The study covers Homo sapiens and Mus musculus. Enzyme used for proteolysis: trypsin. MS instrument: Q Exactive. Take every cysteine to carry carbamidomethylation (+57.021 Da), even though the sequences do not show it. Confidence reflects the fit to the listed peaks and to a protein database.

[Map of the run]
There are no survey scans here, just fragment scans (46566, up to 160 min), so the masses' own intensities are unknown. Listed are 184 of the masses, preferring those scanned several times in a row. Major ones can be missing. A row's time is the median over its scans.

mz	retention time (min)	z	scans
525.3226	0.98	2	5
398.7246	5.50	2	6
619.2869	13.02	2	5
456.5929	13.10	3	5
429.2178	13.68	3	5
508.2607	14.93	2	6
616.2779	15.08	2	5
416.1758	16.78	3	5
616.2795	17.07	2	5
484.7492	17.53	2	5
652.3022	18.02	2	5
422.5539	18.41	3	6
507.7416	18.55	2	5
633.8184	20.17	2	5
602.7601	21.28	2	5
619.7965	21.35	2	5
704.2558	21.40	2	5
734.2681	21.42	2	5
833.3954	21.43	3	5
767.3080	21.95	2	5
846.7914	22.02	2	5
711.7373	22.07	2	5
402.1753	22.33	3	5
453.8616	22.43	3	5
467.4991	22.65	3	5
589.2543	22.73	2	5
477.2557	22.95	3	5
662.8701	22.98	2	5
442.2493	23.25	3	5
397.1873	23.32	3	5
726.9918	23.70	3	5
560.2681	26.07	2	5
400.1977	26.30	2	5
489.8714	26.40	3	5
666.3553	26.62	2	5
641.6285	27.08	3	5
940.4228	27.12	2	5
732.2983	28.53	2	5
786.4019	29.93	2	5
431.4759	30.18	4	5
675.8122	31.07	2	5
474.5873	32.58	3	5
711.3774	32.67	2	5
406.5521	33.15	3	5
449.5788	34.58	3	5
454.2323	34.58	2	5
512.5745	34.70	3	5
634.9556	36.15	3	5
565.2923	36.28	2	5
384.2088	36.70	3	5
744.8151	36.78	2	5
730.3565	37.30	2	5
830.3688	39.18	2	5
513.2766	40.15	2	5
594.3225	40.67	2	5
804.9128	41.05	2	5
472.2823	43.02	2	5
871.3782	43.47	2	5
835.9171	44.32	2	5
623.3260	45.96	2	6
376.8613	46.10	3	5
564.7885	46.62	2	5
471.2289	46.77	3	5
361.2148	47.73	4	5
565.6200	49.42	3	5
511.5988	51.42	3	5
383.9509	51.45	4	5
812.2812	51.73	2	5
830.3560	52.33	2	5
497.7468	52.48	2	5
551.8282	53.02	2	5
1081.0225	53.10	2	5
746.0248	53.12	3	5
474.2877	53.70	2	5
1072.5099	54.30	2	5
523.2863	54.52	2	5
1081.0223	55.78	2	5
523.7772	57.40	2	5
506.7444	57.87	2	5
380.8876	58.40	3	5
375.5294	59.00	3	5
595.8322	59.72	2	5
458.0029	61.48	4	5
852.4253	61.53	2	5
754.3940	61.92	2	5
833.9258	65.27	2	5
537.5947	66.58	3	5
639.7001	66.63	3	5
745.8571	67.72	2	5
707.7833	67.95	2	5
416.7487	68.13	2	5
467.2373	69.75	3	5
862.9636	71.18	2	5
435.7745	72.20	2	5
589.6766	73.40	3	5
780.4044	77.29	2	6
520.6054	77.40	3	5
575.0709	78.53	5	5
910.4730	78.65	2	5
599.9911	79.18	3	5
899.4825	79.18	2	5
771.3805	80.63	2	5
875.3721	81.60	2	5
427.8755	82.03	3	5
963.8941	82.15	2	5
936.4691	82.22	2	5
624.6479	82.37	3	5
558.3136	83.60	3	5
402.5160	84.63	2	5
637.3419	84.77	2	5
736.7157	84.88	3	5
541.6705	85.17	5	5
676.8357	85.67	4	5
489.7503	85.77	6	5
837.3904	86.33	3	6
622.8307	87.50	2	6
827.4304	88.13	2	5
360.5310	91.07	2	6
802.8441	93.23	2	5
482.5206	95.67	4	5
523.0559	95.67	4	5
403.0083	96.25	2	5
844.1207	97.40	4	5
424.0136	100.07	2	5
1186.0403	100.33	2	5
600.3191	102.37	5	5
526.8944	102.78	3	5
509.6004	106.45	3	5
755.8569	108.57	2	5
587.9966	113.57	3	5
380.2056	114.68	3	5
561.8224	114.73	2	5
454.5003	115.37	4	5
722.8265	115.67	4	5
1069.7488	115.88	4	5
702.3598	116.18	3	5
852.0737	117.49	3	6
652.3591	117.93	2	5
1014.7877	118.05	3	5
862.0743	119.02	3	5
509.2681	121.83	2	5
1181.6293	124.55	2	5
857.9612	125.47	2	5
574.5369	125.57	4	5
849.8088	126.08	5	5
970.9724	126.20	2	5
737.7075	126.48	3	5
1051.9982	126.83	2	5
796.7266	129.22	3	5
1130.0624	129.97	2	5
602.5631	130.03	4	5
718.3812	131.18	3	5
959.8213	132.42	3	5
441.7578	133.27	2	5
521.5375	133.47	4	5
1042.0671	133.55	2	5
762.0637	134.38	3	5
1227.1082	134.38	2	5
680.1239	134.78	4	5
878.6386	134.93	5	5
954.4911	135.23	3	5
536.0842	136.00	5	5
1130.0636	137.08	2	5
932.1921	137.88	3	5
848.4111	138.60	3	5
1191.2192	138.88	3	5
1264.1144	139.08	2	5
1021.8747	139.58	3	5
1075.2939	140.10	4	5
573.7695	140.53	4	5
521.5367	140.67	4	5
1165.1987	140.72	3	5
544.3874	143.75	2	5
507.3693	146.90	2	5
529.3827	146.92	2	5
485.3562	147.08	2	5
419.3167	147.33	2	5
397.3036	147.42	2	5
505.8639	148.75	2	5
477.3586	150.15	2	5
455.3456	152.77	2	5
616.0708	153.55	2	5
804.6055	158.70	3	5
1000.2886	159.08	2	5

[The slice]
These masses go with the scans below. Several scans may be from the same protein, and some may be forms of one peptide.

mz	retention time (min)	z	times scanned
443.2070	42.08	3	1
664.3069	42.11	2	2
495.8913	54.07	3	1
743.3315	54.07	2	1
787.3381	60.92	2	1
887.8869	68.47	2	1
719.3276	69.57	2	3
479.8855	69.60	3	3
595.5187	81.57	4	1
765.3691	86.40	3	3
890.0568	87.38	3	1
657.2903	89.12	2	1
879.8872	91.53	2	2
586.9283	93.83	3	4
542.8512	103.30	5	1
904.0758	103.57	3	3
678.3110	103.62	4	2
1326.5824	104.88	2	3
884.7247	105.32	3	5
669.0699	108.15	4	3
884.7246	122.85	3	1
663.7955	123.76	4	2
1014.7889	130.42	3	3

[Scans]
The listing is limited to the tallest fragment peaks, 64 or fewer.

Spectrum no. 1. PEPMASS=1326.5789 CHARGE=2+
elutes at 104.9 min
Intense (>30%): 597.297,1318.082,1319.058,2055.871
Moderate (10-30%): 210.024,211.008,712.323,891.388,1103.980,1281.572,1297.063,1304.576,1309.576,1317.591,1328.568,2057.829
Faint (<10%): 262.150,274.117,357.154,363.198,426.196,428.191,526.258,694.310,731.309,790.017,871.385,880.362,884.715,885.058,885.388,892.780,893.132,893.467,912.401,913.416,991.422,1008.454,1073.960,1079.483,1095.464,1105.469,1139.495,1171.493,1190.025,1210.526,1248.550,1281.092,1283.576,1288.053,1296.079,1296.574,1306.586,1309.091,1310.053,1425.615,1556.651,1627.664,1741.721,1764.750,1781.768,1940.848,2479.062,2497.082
Likeliest peptide: SWTAPQAEHAMDCVRAEDAYTSR, almost certain
Matched peaks:
262.150	y2
274.117	b2
357.154	b3-H2O
363.198	y3
426.196	internal PQAE
428.191	b4-H2O
526.258	y4
597.297	y5
694.310	y6-H2O
712.323	y6
871.385	b8
891.388	y15++
912.401	y8
991.422	y17++
1008.454	b9
1079.483	b10
1095.464	y19-NH3++
1103.980	y19++
1139.495	y20++
1190.025	y21++
1210.526	b11
1309.576	y11-H2O
1317.591	precursor-H2O++
1318.082	precursor-NH3++
1425.615	y12-NH3
1556.651	y13-NH3
1627.664	y14-NH3
1764.750	y15-NH3
1781.768	y15
1940.848	b17
2055.871	b18

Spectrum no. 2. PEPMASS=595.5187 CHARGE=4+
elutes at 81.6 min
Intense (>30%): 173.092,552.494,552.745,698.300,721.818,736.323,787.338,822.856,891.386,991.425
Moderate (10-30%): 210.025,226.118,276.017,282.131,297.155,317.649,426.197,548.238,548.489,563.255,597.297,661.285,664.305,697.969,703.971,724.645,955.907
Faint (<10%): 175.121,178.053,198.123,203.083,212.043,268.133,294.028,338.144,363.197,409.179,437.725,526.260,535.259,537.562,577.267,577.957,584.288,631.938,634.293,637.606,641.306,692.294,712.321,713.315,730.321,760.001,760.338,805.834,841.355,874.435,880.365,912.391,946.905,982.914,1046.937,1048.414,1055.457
Against scan 1, the neutral mass is about 273.10 Da lighter. Shared peaks include that scan's y3, y4, y5, y6, y15++ and y17++.
Likeliest peptide: TAPQAEHAMDCVRAEDAYTSR, almost certain
Matched peaks:
173.092	b2
175.121	y1
198.123	internal PQ-CO
203.083	internal AM
226.118	internal PQ
297.155	internal APQ
338.144	internal AEH
363.197	y3
409.179	internal AEHA
426.197	internal PQAE
526.260	y4
552.494	y19++++
552.745	y19++++ isotope
563.255	internal PQAEH
584.288	y10++
597.297	y5
634.293	internal PQAEHA
637.606	y16+++
661.285	y17+++
664.305	y11++
703.971	y18+++
712.321	y6
721.818	y12++
736.323	y19+++
760.001	y20+++
760.338	y20+++ isotope
787.338	y13++
822.856	y14++
891.386	y15++
946.905	y16-H2O++
955.907	y16++
982.914	y17-NH3++
991.425	y17++
1046.937	y18-NH3++
1055.457	y18++

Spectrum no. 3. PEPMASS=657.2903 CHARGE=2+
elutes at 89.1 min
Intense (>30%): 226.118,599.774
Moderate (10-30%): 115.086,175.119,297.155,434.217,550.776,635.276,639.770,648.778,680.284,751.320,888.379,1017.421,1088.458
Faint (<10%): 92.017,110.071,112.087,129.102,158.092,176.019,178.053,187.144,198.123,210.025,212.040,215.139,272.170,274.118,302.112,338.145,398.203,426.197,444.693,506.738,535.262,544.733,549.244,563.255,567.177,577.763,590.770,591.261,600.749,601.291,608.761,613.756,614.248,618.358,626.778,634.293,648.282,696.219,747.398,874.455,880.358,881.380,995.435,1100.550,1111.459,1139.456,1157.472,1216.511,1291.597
Likeliest peptide: PQAEHAMDCVR, almost certain
Matched peaks:
110.071	imm(H)
112.087	imm(R-NH3)
158.092	y1-NH3
175.119	y1
198.123	a2
226.118	b2
297.155	b3
338.145	internal AEH
398.203	a4
426.197	b4
434.217	y3
444.693	y7++
535.262	a5
544.733	y9++
549.244	y4
563.255	b5
608.761	y10++
634.293	b6
648.282	precursor-H2O++
648.778	precursor-NH3++
680.284	y5
751.320	y6
880.358	b8
888.379	y7
1017.421	y8
1088.458	y9
1111.459	a10
1139.456	b10
1216.511	y10

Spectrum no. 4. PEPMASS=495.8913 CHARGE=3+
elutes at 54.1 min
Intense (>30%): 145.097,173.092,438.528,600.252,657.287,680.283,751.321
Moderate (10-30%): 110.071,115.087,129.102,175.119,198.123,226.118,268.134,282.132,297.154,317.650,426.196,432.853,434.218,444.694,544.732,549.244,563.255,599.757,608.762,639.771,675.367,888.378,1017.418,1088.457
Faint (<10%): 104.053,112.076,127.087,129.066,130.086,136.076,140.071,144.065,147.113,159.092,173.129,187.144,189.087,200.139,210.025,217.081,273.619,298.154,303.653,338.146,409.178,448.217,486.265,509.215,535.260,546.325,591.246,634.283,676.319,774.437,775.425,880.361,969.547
Against scan 3, the neutral mass is about 172.09 Da heavier. The peaks in common include that scan's y5, y6, y7, y7++, y8, y9, y9++ and y10++.
Likeliest peptide: TAPQAEHAMDCVR, almost certain
Matched peaks:
104.053	imm(M)
110.071	imm(H)
145.097	a2
173.092	b2
175.119	y1
198.123	internal PQ-CO
226.118	internal PQ
297.154	internal APQ
338.146	internal AEH
426.196	internal PQAE
434.218	y3
438.528	y11+++
444.694	y7++
509.215	y8++
544.732	y9++
549.244	y4
563.255	internal PQAEH
599.757	y10-H2O++
600.252	y10-NH3++
608.762	y10++
657.287	y11++
680.283	y5
751.321	y6
888.378	y7
1017.418	y8
1088.457	y9

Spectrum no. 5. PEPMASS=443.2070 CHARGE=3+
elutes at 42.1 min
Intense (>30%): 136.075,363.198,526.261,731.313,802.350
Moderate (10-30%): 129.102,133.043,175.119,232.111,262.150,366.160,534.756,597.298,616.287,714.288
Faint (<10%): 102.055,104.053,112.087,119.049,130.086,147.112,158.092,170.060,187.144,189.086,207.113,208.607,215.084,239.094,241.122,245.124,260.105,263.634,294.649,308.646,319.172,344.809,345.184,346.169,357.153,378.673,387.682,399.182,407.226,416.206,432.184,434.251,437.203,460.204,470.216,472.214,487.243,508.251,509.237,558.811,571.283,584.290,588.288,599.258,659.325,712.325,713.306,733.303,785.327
Relative to scan 2, this peptide measures about 1051.45 Da lighter. Shared peaks include that scan's y1, y3, y4, y5, y6 and y10++.
Likeliest peptide: CVRAEDAYTSR, almost certain
Matched peaks:
102.055	imm(E)
112.087	imm(R-NH3)
133.043	a1
136.075	imm(Y)
158.092	y1-NH3
175.119	y1
189.086	internal TS
208.607	b3++
232.111	a2
245.124	y2-NH3
260.105	b2
262.150	y2
263.634	y4++
308.646	b5++
345.184	y3-H2O
346.169	y3-NH3
357.153	b6-H2O++
363.198	y3
366.160	b6++
399.182	b3-NH3
416.206	b3
437.203	precursor-H2O+++
470.216	b4-NH3
472.214	internal RAED
487.243	b4
508.251	y4-H2O
509.237	y4-NH3
526.261	y4
534.756	y9++
584.290	y10++
588.288	a5
597.298	y5
599.258	b5-NH3
616.287	b5
712.325	y6
713.306	b6-H2O
714.288	b6-NH3
731.313	b6
785.327	b7-NH3
802.350	b7

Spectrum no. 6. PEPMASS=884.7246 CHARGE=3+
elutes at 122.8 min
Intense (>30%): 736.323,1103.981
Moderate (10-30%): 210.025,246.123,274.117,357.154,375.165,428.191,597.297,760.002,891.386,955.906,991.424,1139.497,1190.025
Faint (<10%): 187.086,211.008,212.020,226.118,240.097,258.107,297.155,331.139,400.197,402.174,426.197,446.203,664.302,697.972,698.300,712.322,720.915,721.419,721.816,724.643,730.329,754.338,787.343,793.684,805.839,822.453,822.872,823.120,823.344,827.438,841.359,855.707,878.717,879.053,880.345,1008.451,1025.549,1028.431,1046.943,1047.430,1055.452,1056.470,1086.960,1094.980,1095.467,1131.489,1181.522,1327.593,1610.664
The same neutral mass as scan 1, at another charge, but 18 min later. The peaks in common include scan 1's b9, y5, y6, y15++, y17++, y19++, y20++ and y21++.
Likeliest peptide: SWTAPQAEHAMDCVRAEDAYTSR, almost certain
Matched peaks:
226.118	internal PQ
246.123	a2
274.117	b2
297.155	internal APQ
357.154	b3-H2O
375.165	b3
426.197	internal PQAE
428.191	b4-H2O
446.203	b4
597.297	y5
664.302	y11++
712.322	y6
721.816	y12++
760.002	y20+++
787.343	y13++
793.684	y21+++
841.359	y7
855.707	y22+++
878.717	precursor-H2O+++
879.053	precursor-NH3+++
891.386	y15++
955.906	y16++
991.424	y17++
1008.451	b9
1028.431	b18++
1046.943	y18-NH3++
1055.452	y18++
1094.980	y19-H2O++
1095.467	y19-NH3++
1103.981	y19++
1139.497	y20++
1190.025	y21++
1327.593	y11

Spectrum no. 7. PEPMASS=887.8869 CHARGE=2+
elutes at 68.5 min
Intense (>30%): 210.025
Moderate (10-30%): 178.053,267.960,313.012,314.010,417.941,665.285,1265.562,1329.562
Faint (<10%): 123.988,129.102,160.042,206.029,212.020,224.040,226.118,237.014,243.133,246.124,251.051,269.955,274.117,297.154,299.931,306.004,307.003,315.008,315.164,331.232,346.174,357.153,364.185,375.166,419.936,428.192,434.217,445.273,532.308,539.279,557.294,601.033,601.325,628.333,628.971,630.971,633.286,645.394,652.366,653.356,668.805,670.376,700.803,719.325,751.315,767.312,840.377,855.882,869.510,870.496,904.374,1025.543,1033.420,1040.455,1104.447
Against scan 1, the neutral mass is about 877.38 Da lighter. Shared peaks include that scan's b2. Shifted by that mass, divided by the ion's charge: scan 1's y15 to 904.374 (y7 here), y19++ to 665.285 (y11++ here), y20++ to 700.803 (y12++ here).
Likeliest peptide: SWTAPQAEHAM[Oxidation]DCVR, almost certain
Matched peaks:
246.124	a2
274.117	b2
297.154	internal APQ
357.153	b3-H2O
375.166	b3
428.192	b4-H2O
434.217	y3
633.286	y11-CH4SO++
665.285	y11++
668.805	y12-CH4SO++
700.803	y12++
767.312	y6
840.377	y7-CH4SO
855.882	precursor-CH4SO++
904.374	y7
1033.420	y8
1040.455	y9-CH4SO
1104.447	y9
1265.562	y11-CH4SO
1329.562	y11

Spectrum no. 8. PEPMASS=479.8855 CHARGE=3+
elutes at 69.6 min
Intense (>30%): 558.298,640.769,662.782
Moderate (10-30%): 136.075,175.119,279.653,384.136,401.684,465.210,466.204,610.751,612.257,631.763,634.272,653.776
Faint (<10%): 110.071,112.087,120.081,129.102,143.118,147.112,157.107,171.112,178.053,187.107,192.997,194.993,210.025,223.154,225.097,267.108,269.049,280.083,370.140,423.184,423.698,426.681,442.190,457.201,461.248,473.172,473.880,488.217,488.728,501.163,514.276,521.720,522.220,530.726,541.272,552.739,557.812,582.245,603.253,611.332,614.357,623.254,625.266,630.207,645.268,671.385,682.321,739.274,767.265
Likeliest peptide: LGYEEHIPGQTR, carrying a calcium ion in place of two protons (+37.947 Da) at an undetermined site, highly likely
Matched peaks:
110.071	imm(H)
112.087	imm(R-NH3)
136.075	imm(Y)
143.118	a2
157.107	y1-H2O
171.112	b2
175.119	y1
279.653	y5++
384.136	b6++
423.184	y10+++
442.190	y11+++
461.248	y4
473.880	precursor-H2O+++
488.217	y8++
541.272	y5-NH3
552.739	y9++
558.298	y5
625.266	y10-H2O++
630.207	b5
634.272	y10++
653.776	y11-H2O++
662.782	y11++
671.385	y6
739.274	a6
767.265	b6

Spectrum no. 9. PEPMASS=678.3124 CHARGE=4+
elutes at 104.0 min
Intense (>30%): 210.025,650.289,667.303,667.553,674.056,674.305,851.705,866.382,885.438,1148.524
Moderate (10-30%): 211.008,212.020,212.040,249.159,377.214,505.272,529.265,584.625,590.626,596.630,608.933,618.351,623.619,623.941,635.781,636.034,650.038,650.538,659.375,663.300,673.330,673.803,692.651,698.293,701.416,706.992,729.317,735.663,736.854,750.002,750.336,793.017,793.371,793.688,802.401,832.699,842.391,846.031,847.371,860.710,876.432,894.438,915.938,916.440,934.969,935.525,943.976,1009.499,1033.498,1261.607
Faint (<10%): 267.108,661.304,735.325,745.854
Likeliest peptide: not identified

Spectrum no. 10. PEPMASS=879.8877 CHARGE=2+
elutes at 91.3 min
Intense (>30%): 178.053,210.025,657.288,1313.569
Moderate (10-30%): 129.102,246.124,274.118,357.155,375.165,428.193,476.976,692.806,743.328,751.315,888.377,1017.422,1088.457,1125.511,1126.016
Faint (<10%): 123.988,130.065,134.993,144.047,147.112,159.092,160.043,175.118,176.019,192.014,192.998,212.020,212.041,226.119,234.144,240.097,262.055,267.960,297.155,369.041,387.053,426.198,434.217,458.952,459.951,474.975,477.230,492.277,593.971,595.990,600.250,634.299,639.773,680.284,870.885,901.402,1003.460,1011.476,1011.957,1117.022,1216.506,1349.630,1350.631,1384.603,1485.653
Against scan 7, the neutral mass is about 16.00 Da lighter. Recurring here: that scan's b2, b3 and y3. Shifted by that mass: that scan's y6 to 751.315, y7 to 888.377, y8 to 1017.422, y9 to 1088.457, y11 to 1313.569.
Likeliest peptide: SWTAPQAEHAMDCVR, almost certain
Matched peaks:
159.092	imm(W)
175.118	y1
226.119	internal PQ
246.124	a2
274.118	b2
297.155	internal APQ
357.155	b3-H2O
375.165	b3
426.198	internal PQAE
428.193	b4-H2O
434.217	y3
600.250	y10-NH3++
657.288	y11++
680.284	y5
692.806	y12++
743.328	y13++
751.315	y6
870.885	precursor-H2O++
888.377	y7
1017.422	y8
1088.457	y9
1216.506	y10
1313.569	y11
1384.603	y12
1485.653	y13

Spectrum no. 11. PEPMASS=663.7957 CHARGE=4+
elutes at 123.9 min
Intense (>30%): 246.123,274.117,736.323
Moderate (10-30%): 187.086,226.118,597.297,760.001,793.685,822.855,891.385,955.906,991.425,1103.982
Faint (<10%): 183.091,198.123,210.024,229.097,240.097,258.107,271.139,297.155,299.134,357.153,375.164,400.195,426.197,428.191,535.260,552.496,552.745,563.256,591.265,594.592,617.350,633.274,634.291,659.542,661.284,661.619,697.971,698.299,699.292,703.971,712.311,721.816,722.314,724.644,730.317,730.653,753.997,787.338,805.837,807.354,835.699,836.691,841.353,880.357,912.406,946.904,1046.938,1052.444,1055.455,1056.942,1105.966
Same neutral mass as scan 6, at another charge. Recurring here: scan 6's y13++, y15++, y16++, y17++, y18++, y19++, y20+++ and y21+++.
Likeliest peptide: SWTAPQAEHAMDCVRAEDAYTSR, almost certain
Matched peaks:
198.123	internal PQ-CO
226.118	internal PQ
246.123	a2
274.117	b2
297.155	internal APQ
357.153	b3-H2O
375.164	b3
426.197	internal PQAE
428.191	b4-H2O
563.256	internal PQAEH
594.592	y15+++
597.297	y5
634.291	internal PQAEHA
661.284	y17+++
661.619	y17+++ isotope
703.971	y18+++
721.816	y12++
722.314	y12++ isotope
736.323	y19+++
760.001	y20+++
787.338	y13++
793.685	y21+++
822.855	y14++
891.385	y15++
912.406	y8
946.904	y16-H2O++
955.906	y16++
991.425	y17++
1046.938	y18-NH3++
1055.455	y18++
1103.982	y19++

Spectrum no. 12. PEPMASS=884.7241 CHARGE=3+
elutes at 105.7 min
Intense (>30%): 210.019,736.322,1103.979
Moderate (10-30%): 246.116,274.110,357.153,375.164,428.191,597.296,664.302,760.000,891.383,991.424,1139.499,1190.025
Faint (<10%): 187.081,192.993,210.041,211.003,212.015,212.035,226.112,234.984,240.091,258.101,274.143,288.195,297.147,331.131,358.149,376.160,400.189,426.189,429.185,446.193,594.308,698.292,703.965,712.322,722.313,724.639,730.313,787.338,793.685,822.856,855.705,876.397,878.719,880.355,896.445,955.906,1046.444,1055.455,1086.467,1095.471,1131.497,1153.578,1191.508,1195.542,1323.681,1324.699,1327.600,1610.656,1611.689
Same precursor as scan 6, but 17 min earlier. Recurring here: scan 6's y17++, y18++, y19++, y20++, y20+++, y21++, y21+++ and y22+++.
Likeliest peptide: SWTAPQAEHAMDCVRAEDAYTSR, almost certain
Matched peaks:
357.153	b3-H2O
375.164	b3
428.191	b4-H2O
597.296	y5
664.302	y11++
712.322	y6
760.000	y20+++
787.338	y13++
793.685	y21+++
822.856	y14++
855.705	y22+++
878.719	precursor-H2O+++
891.383	y15++
955.906	y16++
991.424	y17++
1046.444	y18-H2O++
1055.455	y18++
1095.471	y19-NH3++
1103.979	y19++
1139.499	y20++
1190.025	y21++
1327.600	y11

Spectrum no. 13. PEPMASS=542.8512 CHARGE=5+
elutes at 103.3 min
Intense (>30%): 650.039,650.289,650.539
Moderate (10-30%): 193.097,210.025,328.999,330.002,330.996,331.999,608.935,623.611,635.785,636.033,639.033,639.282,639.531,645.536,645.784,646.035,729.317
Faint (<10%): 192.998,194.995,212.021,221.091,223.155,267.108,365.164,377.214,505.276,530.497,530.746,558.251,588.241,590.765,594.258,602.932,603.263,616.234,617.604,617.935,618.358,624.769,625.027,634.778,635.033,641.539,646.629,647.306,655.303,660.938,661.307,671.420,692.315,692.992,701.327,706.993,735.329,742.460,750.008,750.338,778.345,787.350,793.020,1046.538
Likeliest peptide: LGYEEHIPGQTRDWNEELQTTR with a potassium ion in place of a proton (+37.956 Da) (unlocalised), about even
Matched peaks:
365.164	b6++
377.214	y3
505.276	y4
618.358	y5
623.611	y15+++
661.307	y16+++
701.327	a6
706.993	y17+++
729.317	b6
750.008	y18+++
750.338	y18+++ isotope
793.020	y19+++

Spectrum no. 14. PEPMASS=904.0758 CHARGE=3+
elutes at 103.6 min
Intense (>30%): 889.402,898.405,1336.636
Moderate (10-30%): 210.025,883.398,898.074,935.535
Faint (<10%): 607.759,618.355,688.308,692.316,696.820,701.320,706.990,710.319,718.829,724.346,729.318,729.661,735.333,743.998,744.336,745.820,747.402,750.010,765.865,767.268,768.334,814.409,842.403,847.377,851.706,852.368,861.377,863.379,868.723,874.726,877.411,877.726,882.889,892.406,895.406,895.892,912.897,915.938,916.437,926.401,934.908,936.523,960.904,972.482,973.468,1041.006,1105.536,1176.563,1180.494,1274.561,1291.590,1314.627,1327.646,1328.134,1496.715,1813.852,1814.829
Likeliest peptide: LGYEEHIPGQTRDWNEELQTTR, carrying a calcium ion in place of two protons (+37.947 Da) at an undetermined site, about even
Matched peaks:
618.355	y5
701.320	b12-H2O++
710.319	b12++
724.346	y11++
747.402	y6
765.865	y12-H2O++
767.268	b6
847.377	y20+++
852.368	b14-NH3++
898.074	precursor-H2O+++
898.405	precursor-NH3+++
915.938	y15++
916.437	y15++ isotope
972.482	y16++
1041.006	y17++
1105.536	y18++
1176.563	y9
1274.561	y10-NH3
1291.590	y10
1813.852	y15-NH3

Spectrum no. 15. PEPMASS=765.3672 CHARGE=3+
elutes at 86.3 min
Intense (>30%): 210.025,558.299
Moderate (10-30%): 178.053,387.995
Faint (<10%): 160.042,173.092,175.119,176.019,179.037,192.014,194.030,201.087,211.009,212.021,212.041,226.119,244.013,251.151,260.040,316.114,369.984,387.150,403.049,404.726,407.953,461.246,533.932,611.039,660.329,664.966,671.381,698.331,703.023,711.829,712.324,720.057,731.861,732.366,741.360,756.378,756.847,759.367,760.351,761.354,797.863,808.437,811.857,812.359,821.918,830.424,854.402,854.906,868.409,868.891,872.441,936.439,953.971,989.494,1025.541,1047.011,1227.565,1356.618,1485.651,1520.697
Likeliest peptide: AEDAYTSRLGYEEHIPGQTR isolated at M+1, almost certain
Matched peaks:
173.092	a2
175.119	y1
201.087	b2
316.114	b3
387.150	b4
404.726	y7++
461.246	y4
558.299	y5
671.381	y6
808.437	y7
811.857	b14++
812.359	b14++ isotope
821.918	y14++
868.409	b15++
872.441	y15++
936.439	b17-H2O++
953.971	y16++
989.494	y17++
1047.011	y18++
1227.565	b11
1356.618	b12
1485.651	b13

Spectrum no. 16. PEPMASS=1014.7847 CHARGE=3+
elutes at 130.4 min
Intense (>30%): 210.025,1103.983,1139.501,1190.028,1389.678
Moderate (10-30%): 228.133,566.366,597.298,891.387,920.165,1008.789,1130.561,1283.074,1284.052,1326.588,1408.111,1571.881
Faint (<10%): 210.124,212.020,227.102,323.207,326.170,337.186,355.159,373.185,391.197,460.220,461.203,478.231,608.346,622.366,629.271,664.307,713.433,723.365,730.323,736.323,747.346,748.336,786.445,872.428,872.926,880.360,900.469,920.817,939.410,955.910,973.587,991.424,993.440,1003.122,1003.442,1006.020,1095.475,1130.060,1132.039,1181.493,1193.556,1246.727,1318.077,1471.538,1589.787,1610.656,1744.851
Against scan 11, this peptide measures about 390.18 Da heavier. Shared peaks include that scan's y5, y15++, y16++, y17++ and y19++. Moved by the same mass: that scan's b2 to 664.307 (b5 here).
Likeliest peptide: QVYSWTAPQAEHAMDCVRAEDAYTSR, highly likely
Matched peaks:
210.124	b2-H2O
228.133	b2
373.185	b3-H2O
391.197	b3
460.220	b4-H2O
461.203	b4-NH3
478.231	b4
597.298	y5
664.307	b5
747.346	b6-H2O
748.336	b6-NH3
891.387	y15++
955.910	y16++
991.424	y17++
1008.789	precursor-H2O+++
1095.475	y19-NH3++
1103.983	y19++
1139.501	y20++
1190.028	y21++
1283.074	y22++
1318.077	y23-NH3++
1326.588	y23++
1408.111	y24++

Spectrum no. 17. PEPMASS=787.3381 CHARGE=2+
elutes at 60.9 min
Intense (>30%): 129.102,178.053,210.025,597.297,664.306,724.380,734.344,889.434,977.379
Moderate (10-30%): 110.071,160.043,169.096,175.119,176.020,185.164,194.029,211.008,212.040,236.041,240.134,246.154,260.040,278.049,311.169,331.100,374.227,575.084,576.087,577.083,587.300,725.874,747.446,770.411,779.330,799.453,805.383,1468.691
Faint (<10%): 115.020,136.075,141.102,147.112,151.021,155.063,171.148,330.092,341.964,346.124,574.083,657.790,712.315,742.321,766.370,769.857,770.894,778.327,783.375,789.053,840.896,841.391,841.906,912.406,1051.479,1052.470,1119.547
Relative to scan 5, this peptide measures about 246.06 Da heavier. The peaks in common include scan 5's y1, y5 and y6. Moved by the same mass: that scan's b6 to 977.379 (b8 here).
Likeliest peptide: MDCVRAEDAYTSR, more likely than not
Matched peaks:
136.075	imm(Y)
175.119	y1
597.297	y5
664.306	y11++
712.315	y6
778.327	precursor-H2O++
912.406	y8
977.379	b8
1051.479	y9-NH3

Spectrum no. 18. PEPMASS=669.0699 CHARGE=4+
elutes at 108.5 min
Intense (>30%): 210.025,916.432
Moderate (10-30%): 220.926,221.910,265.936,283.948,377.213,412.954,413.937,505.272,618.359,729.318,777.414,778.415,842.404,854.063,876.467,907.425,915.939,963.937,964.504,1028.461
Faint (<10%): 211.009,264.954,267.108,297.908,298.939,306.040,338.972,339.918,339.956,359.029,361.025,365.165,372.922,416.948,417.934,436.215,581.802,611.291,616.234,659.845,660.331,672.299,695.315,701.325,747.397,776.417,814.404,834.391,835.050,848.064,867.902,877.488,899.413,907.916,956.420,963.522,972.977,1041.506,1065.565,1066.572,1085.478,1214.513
Likeliest peptide: LGYEEHIPGQTRDWN[Deamidated]EELQTTR, more likely than not; alternatively LGYEEHIPGQ[Deamidated]TRDWNEELQTTR, less likely
Matched peaks, taking the likeliest candidate:
267.108	internal EH
365.165	b6++
377.213	y3
505.272	y4
611.291	y15+++
618.359	y5
701.325	a6
729.318	b6
747.397	y6
814.404	a7
835.050	y20+++
842.404	b7
854.063	y21+++
867.902	y14++
899.413	b15++
907.425	y15-H2O++
907.916	y15-NH3++
916.432	y15++
963.937	b16++
972.977	y16++
1028.461	b17++
1041.506	y17++

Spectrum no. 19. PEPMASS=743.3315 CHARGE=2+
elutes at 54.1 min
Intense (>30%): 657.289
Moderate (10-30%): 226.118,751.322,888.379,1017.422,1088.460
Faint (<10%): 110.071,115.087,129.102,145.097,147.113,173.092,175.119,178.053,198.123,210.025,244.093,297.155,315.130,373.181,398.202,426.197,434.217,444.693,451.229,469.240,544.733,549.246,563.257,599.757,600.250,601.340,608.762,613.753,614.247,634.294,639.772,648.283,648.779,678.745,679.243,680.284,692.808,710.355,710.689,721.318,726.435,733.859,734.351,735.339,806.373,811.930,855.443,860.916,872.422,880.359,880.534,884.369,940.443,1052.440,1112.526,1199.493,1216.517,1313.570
The same neutral mass as scan 4, in a different charge state and at about the same time. Shared peaks include scan 4's y6, y7, y7++, y8, y9, y9++, y10++ and y11++.
Likeliest peptide: TAPQAEHAMDCVR, almost certain
Matched peaks:
110.071	imm(H)
145.097	a2
173.092	b2
175.119	y1
198.123	internal PQ-CO
226.118	internal PQ
297.155	internal APQ
398.202	b4
426.197	internal PQAE
434.217	y3
444.693	y7++
451.229	b5-H2O
469.240	b5
544.733	y9++
549.246	y4
563.257	internal PQAEH
599.757	y10-H2O++
600.250	y10-NH3++
608.762	y10++
634.294	internal PQAEHA
648.283	y11-H2O++
648.779	y11-NH3++
657.289	y11++
680.284	y5
692.808	y12++
735.339	b7
751.322	y6
806.373	b8
888.379	y7
1017.422	y8
1052.440	b10
1088.460	y9
1199.493	y10-NH3
1216.517	y10
1313.570	y11

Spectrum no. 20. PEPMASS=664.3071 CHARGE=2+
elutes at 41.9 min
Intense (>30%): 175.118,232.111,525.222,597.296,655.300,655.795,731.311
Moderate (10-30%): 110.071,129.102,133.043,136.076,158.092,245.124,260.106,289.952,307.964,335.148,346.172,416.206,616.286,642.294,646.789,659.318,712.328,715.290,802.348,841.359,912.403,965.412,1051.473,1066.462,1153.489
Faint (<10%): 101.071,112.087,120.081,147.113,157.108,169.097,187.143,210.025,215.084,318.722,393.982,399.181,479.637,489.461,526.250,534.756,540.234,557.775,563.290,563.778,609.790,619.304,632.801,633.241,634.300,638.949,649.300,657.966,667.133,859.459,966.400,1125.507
Same neutral mass as scan 5, in a different charge state and at about the same time. Recurring here: that scan's b3, b5, b6, b7, y1, y5, y6 and y9++.
Likeliest peptide: CVRAEDAYTSR, almost certain
Matched peaks:
112.087	imm(R-NH3)
133.043	a1
136.076	imm(Y)
157.108	y1-H2O
158.092	y1-NH3
175.118	y1
232.111	a2
245.124	y2-NH3
260.106	b2
346.172	y3-NH3
399.181	b3-NH3
416.206	b3
525.222	b9-NH3++
534.756	y9++
597.296	y5
616.286	b5
655.300	precursor-H2O++
655.795	precursor-NH3++
712.328	y6
731.311	b6
802.348	b7
841.359	y7
912.403	y8
965.412	b8
1051.473	y9-NH3
1066.462	b9
1153.489	b10

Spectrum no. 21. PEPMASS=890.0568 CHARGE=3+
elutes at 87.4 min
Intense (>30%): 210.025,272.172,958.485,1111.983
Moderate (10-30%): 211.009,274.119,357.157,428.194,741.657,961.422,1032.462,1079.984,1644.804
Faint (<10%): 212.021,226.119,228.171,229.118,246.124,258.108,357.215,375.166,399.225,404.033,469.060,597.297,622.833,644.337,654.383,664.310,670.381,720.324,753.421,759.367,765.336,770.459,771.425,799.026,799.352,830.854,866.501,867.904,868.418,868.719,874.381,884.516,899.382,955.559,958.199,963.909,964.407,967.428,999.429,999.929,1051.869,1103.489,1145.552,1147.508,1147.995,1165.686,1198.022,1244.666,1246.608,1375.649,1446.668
Compared with scan 11, the neutral mass is about 15.99 Da heavier. Recurring here: that scan's b2, b3 and y5. Moved by the same mass, divided by the ion's charge: scan 11's y14++ to 830.854, y15++ to 899.382, y16++ to 963.909, y17++ to 999.429, y19++ to 1111.983.
Likeliest peptide: SWTAPQAEHAM[Oxidation]DCVRAEDAYTSR, highly likely
Matched peaks:
246.124	a2
274.119	b2
357.157	b3-H2O
375.166	b3
428.194	b4-H2O
597.297	y5
664.310	y11++
765.336	y20+++
830.854	y14++
868.719	precursor-CH4SO+++
899.382	y15++
963.909	y16++
964.407	y16++ isotope
967.428	y17-CH4SO++
999.429	y17++
999.929	y17++ isotope
1079.984	y19-CH4SO++
1103.489	y19-NH3++
1111.983	y19++
1147.508	y20++
1198.022	y21++

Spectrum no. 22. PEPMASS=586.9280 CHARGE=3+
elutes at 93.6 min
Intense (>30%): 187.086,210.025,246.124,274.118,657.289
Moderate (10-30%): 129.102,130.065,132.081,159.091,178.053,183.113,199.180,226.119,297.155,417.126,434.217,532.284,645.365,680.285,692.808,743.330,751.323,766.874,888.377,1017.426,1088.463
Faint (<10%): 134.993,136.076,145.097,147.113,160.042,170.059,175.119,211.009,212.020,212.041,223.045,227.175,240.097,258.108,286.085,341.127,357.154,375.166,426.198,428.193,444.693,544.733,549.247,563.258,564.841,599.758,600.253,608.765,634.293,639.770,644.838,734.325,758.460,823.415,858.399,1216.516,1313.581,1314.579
Same neutral mass as scan 10, in a different charge state, but 2 min later. The peaks in common include scan 10's y7, y8, y9, y10, y11, y11++, y12++ and y13++.
Likeliest peptide: SWTAPQAEHAMDCVR, almost certain
Matched peaks:
159.091	imm(W)
175.119	y1
226.119	internal PQ
246.124	a2
274.118	b2
297.155	internal APQ
357.154	b3-H2O
375.166	b3
426.198	internal PQAE
428.193	b4-H2O
434.217	y3
444.693	y7++
544.733	y9++
549.247	y4
563.258	internal PQAEH
599.758	y10-H2O++
600.253	y10-NH3++
608.765	y10++
634.293	internal PQAEHA
657.289	y11++
680.285	y5
692.808	y12++
734.325	y13-H2O++
743.330	y13++
751.323	y6
888.377	y7
1017.426	y8
1088.463	y9
1216.516	y10
1313.581	y11
1314.579	y11 isotope

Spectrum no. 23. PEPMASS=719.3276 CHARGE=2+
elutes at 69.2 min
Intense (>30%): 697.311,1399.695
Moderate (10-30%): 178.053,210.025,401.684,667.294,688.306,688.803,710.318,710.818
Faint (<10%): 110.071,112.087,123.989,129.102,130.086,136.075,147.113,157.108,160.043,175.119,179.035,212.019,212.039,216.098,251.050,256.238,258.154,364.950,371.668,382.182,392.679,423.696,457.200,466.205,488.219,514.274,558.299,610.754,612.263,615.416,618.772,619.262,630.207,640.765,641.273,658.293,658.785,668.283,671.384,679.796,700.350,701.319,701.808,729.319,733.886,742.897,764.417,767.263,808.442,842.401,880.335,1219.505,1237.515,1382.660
Likeliest peptide: LGYEEHIPGQTR with a calcium ion in place of two protons (+37.947 Da) (unlocalised), about even
Matched peaks:
110.071	imm(H)
112.087	imm(R-NH3)
136.075	imm(Y)
157.108	y1-H2O
175.119	y1
258.154	y2-H2O
558.299	y5
630.207	b5
671.384	y6
710.318	precursor-H2O++
710.818	precursor-NH3++
767.263	b6
808.442	y7

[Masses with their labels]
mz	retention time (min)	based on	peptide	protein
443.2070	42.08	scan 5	CVRAEDAYTSR	Cluh
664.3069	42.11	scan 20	CVRAEDAYTSR	Cluh
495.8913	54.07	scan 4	TAPQAEHAMDCVR	Cluh
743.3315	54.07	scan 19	TAPQAEHAMDCVR	Cluh
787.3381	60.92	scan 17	MDCVRAEDAYTSR (uncertain)	Cluh, if the peptide is right
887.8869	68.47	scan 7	SWTAPQAEHAM[Oxidation]DCVR	Cluh
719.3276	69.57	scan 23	LGYEEHIPGQTR with a calcium ion in place of two protons (+37.947 Da) (unlocalised) (only a guess)	Cluh, if the peptide is right
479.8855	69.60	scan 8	LGYEEHIPGQTR and a calcium ion in place of two protons (+37.947 Da), position not fixed by the fragments	Cluh
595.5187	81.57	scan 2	TAPQAEHAMDCVRAEDAYTSR	Cluh
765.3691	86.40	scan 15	AEDAYTSRLGYEEHIPGQTR isolated at M+1	Cluh
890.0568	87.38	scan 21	SWTAPQAEHAM[Oxidation]DCVRAEDAYTSR	Cluh
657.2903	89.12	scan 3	PQAEHAMDCVR	Cluh
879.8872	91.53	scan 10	SWTAPQAEHAMDCVR	Cluh
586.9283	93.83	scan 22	SWTAPQAEHAMDCVR	Cluh
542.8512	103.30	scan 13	LGYEEHIPGQTRDWNEELQTTR with a potassium ion in place of a proton (+37.956 Da); the site is not settled (only a guess)	Cluh, if the peptide is right
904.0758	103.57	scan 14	LGYEEHIPGQTRDWNEELQTTR and a calcium ion in place of two protons (+37.947 Da), position not fixed by the fragments (only a guess)	Cluh, if the peptide is right
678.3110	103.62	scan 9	unassigned	-
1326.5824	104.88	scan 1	SWTAPQAEHAMDCVRAEDAYTSR	Cluh
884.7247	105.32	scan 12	SWTAPQAEHAMDCVRAEDAYTSR	Cluh
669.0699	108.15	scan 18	LGYEEHIPGQTRDWN[Deamidated]EELQTTR (site uncertain)	Cluh
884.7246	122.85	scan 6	SWTAPQAEHAMDCVRAEDAYTSR	Cluh
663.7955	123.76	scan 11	SWTAPQAEHAMDCVRAEDAYTSR	Cluh
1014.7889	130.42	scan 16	QVYSWTAPQAEHAMDCVRAEDAYTSR	Cluh

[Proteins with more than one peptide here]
- Scans 1, 2, 3, 4, 5, 6, 7, 8, 10, 11, 12, 15, 16, 18, 19, 20, 21 and 22: 10 peptides of Clustered mitochondria protein homolog (Cluh, Q5SW19, Mus musculus). These scans cover residues 318-365 of its 1315 residues. Scans 13, 14, 17 and 23 may belong here too.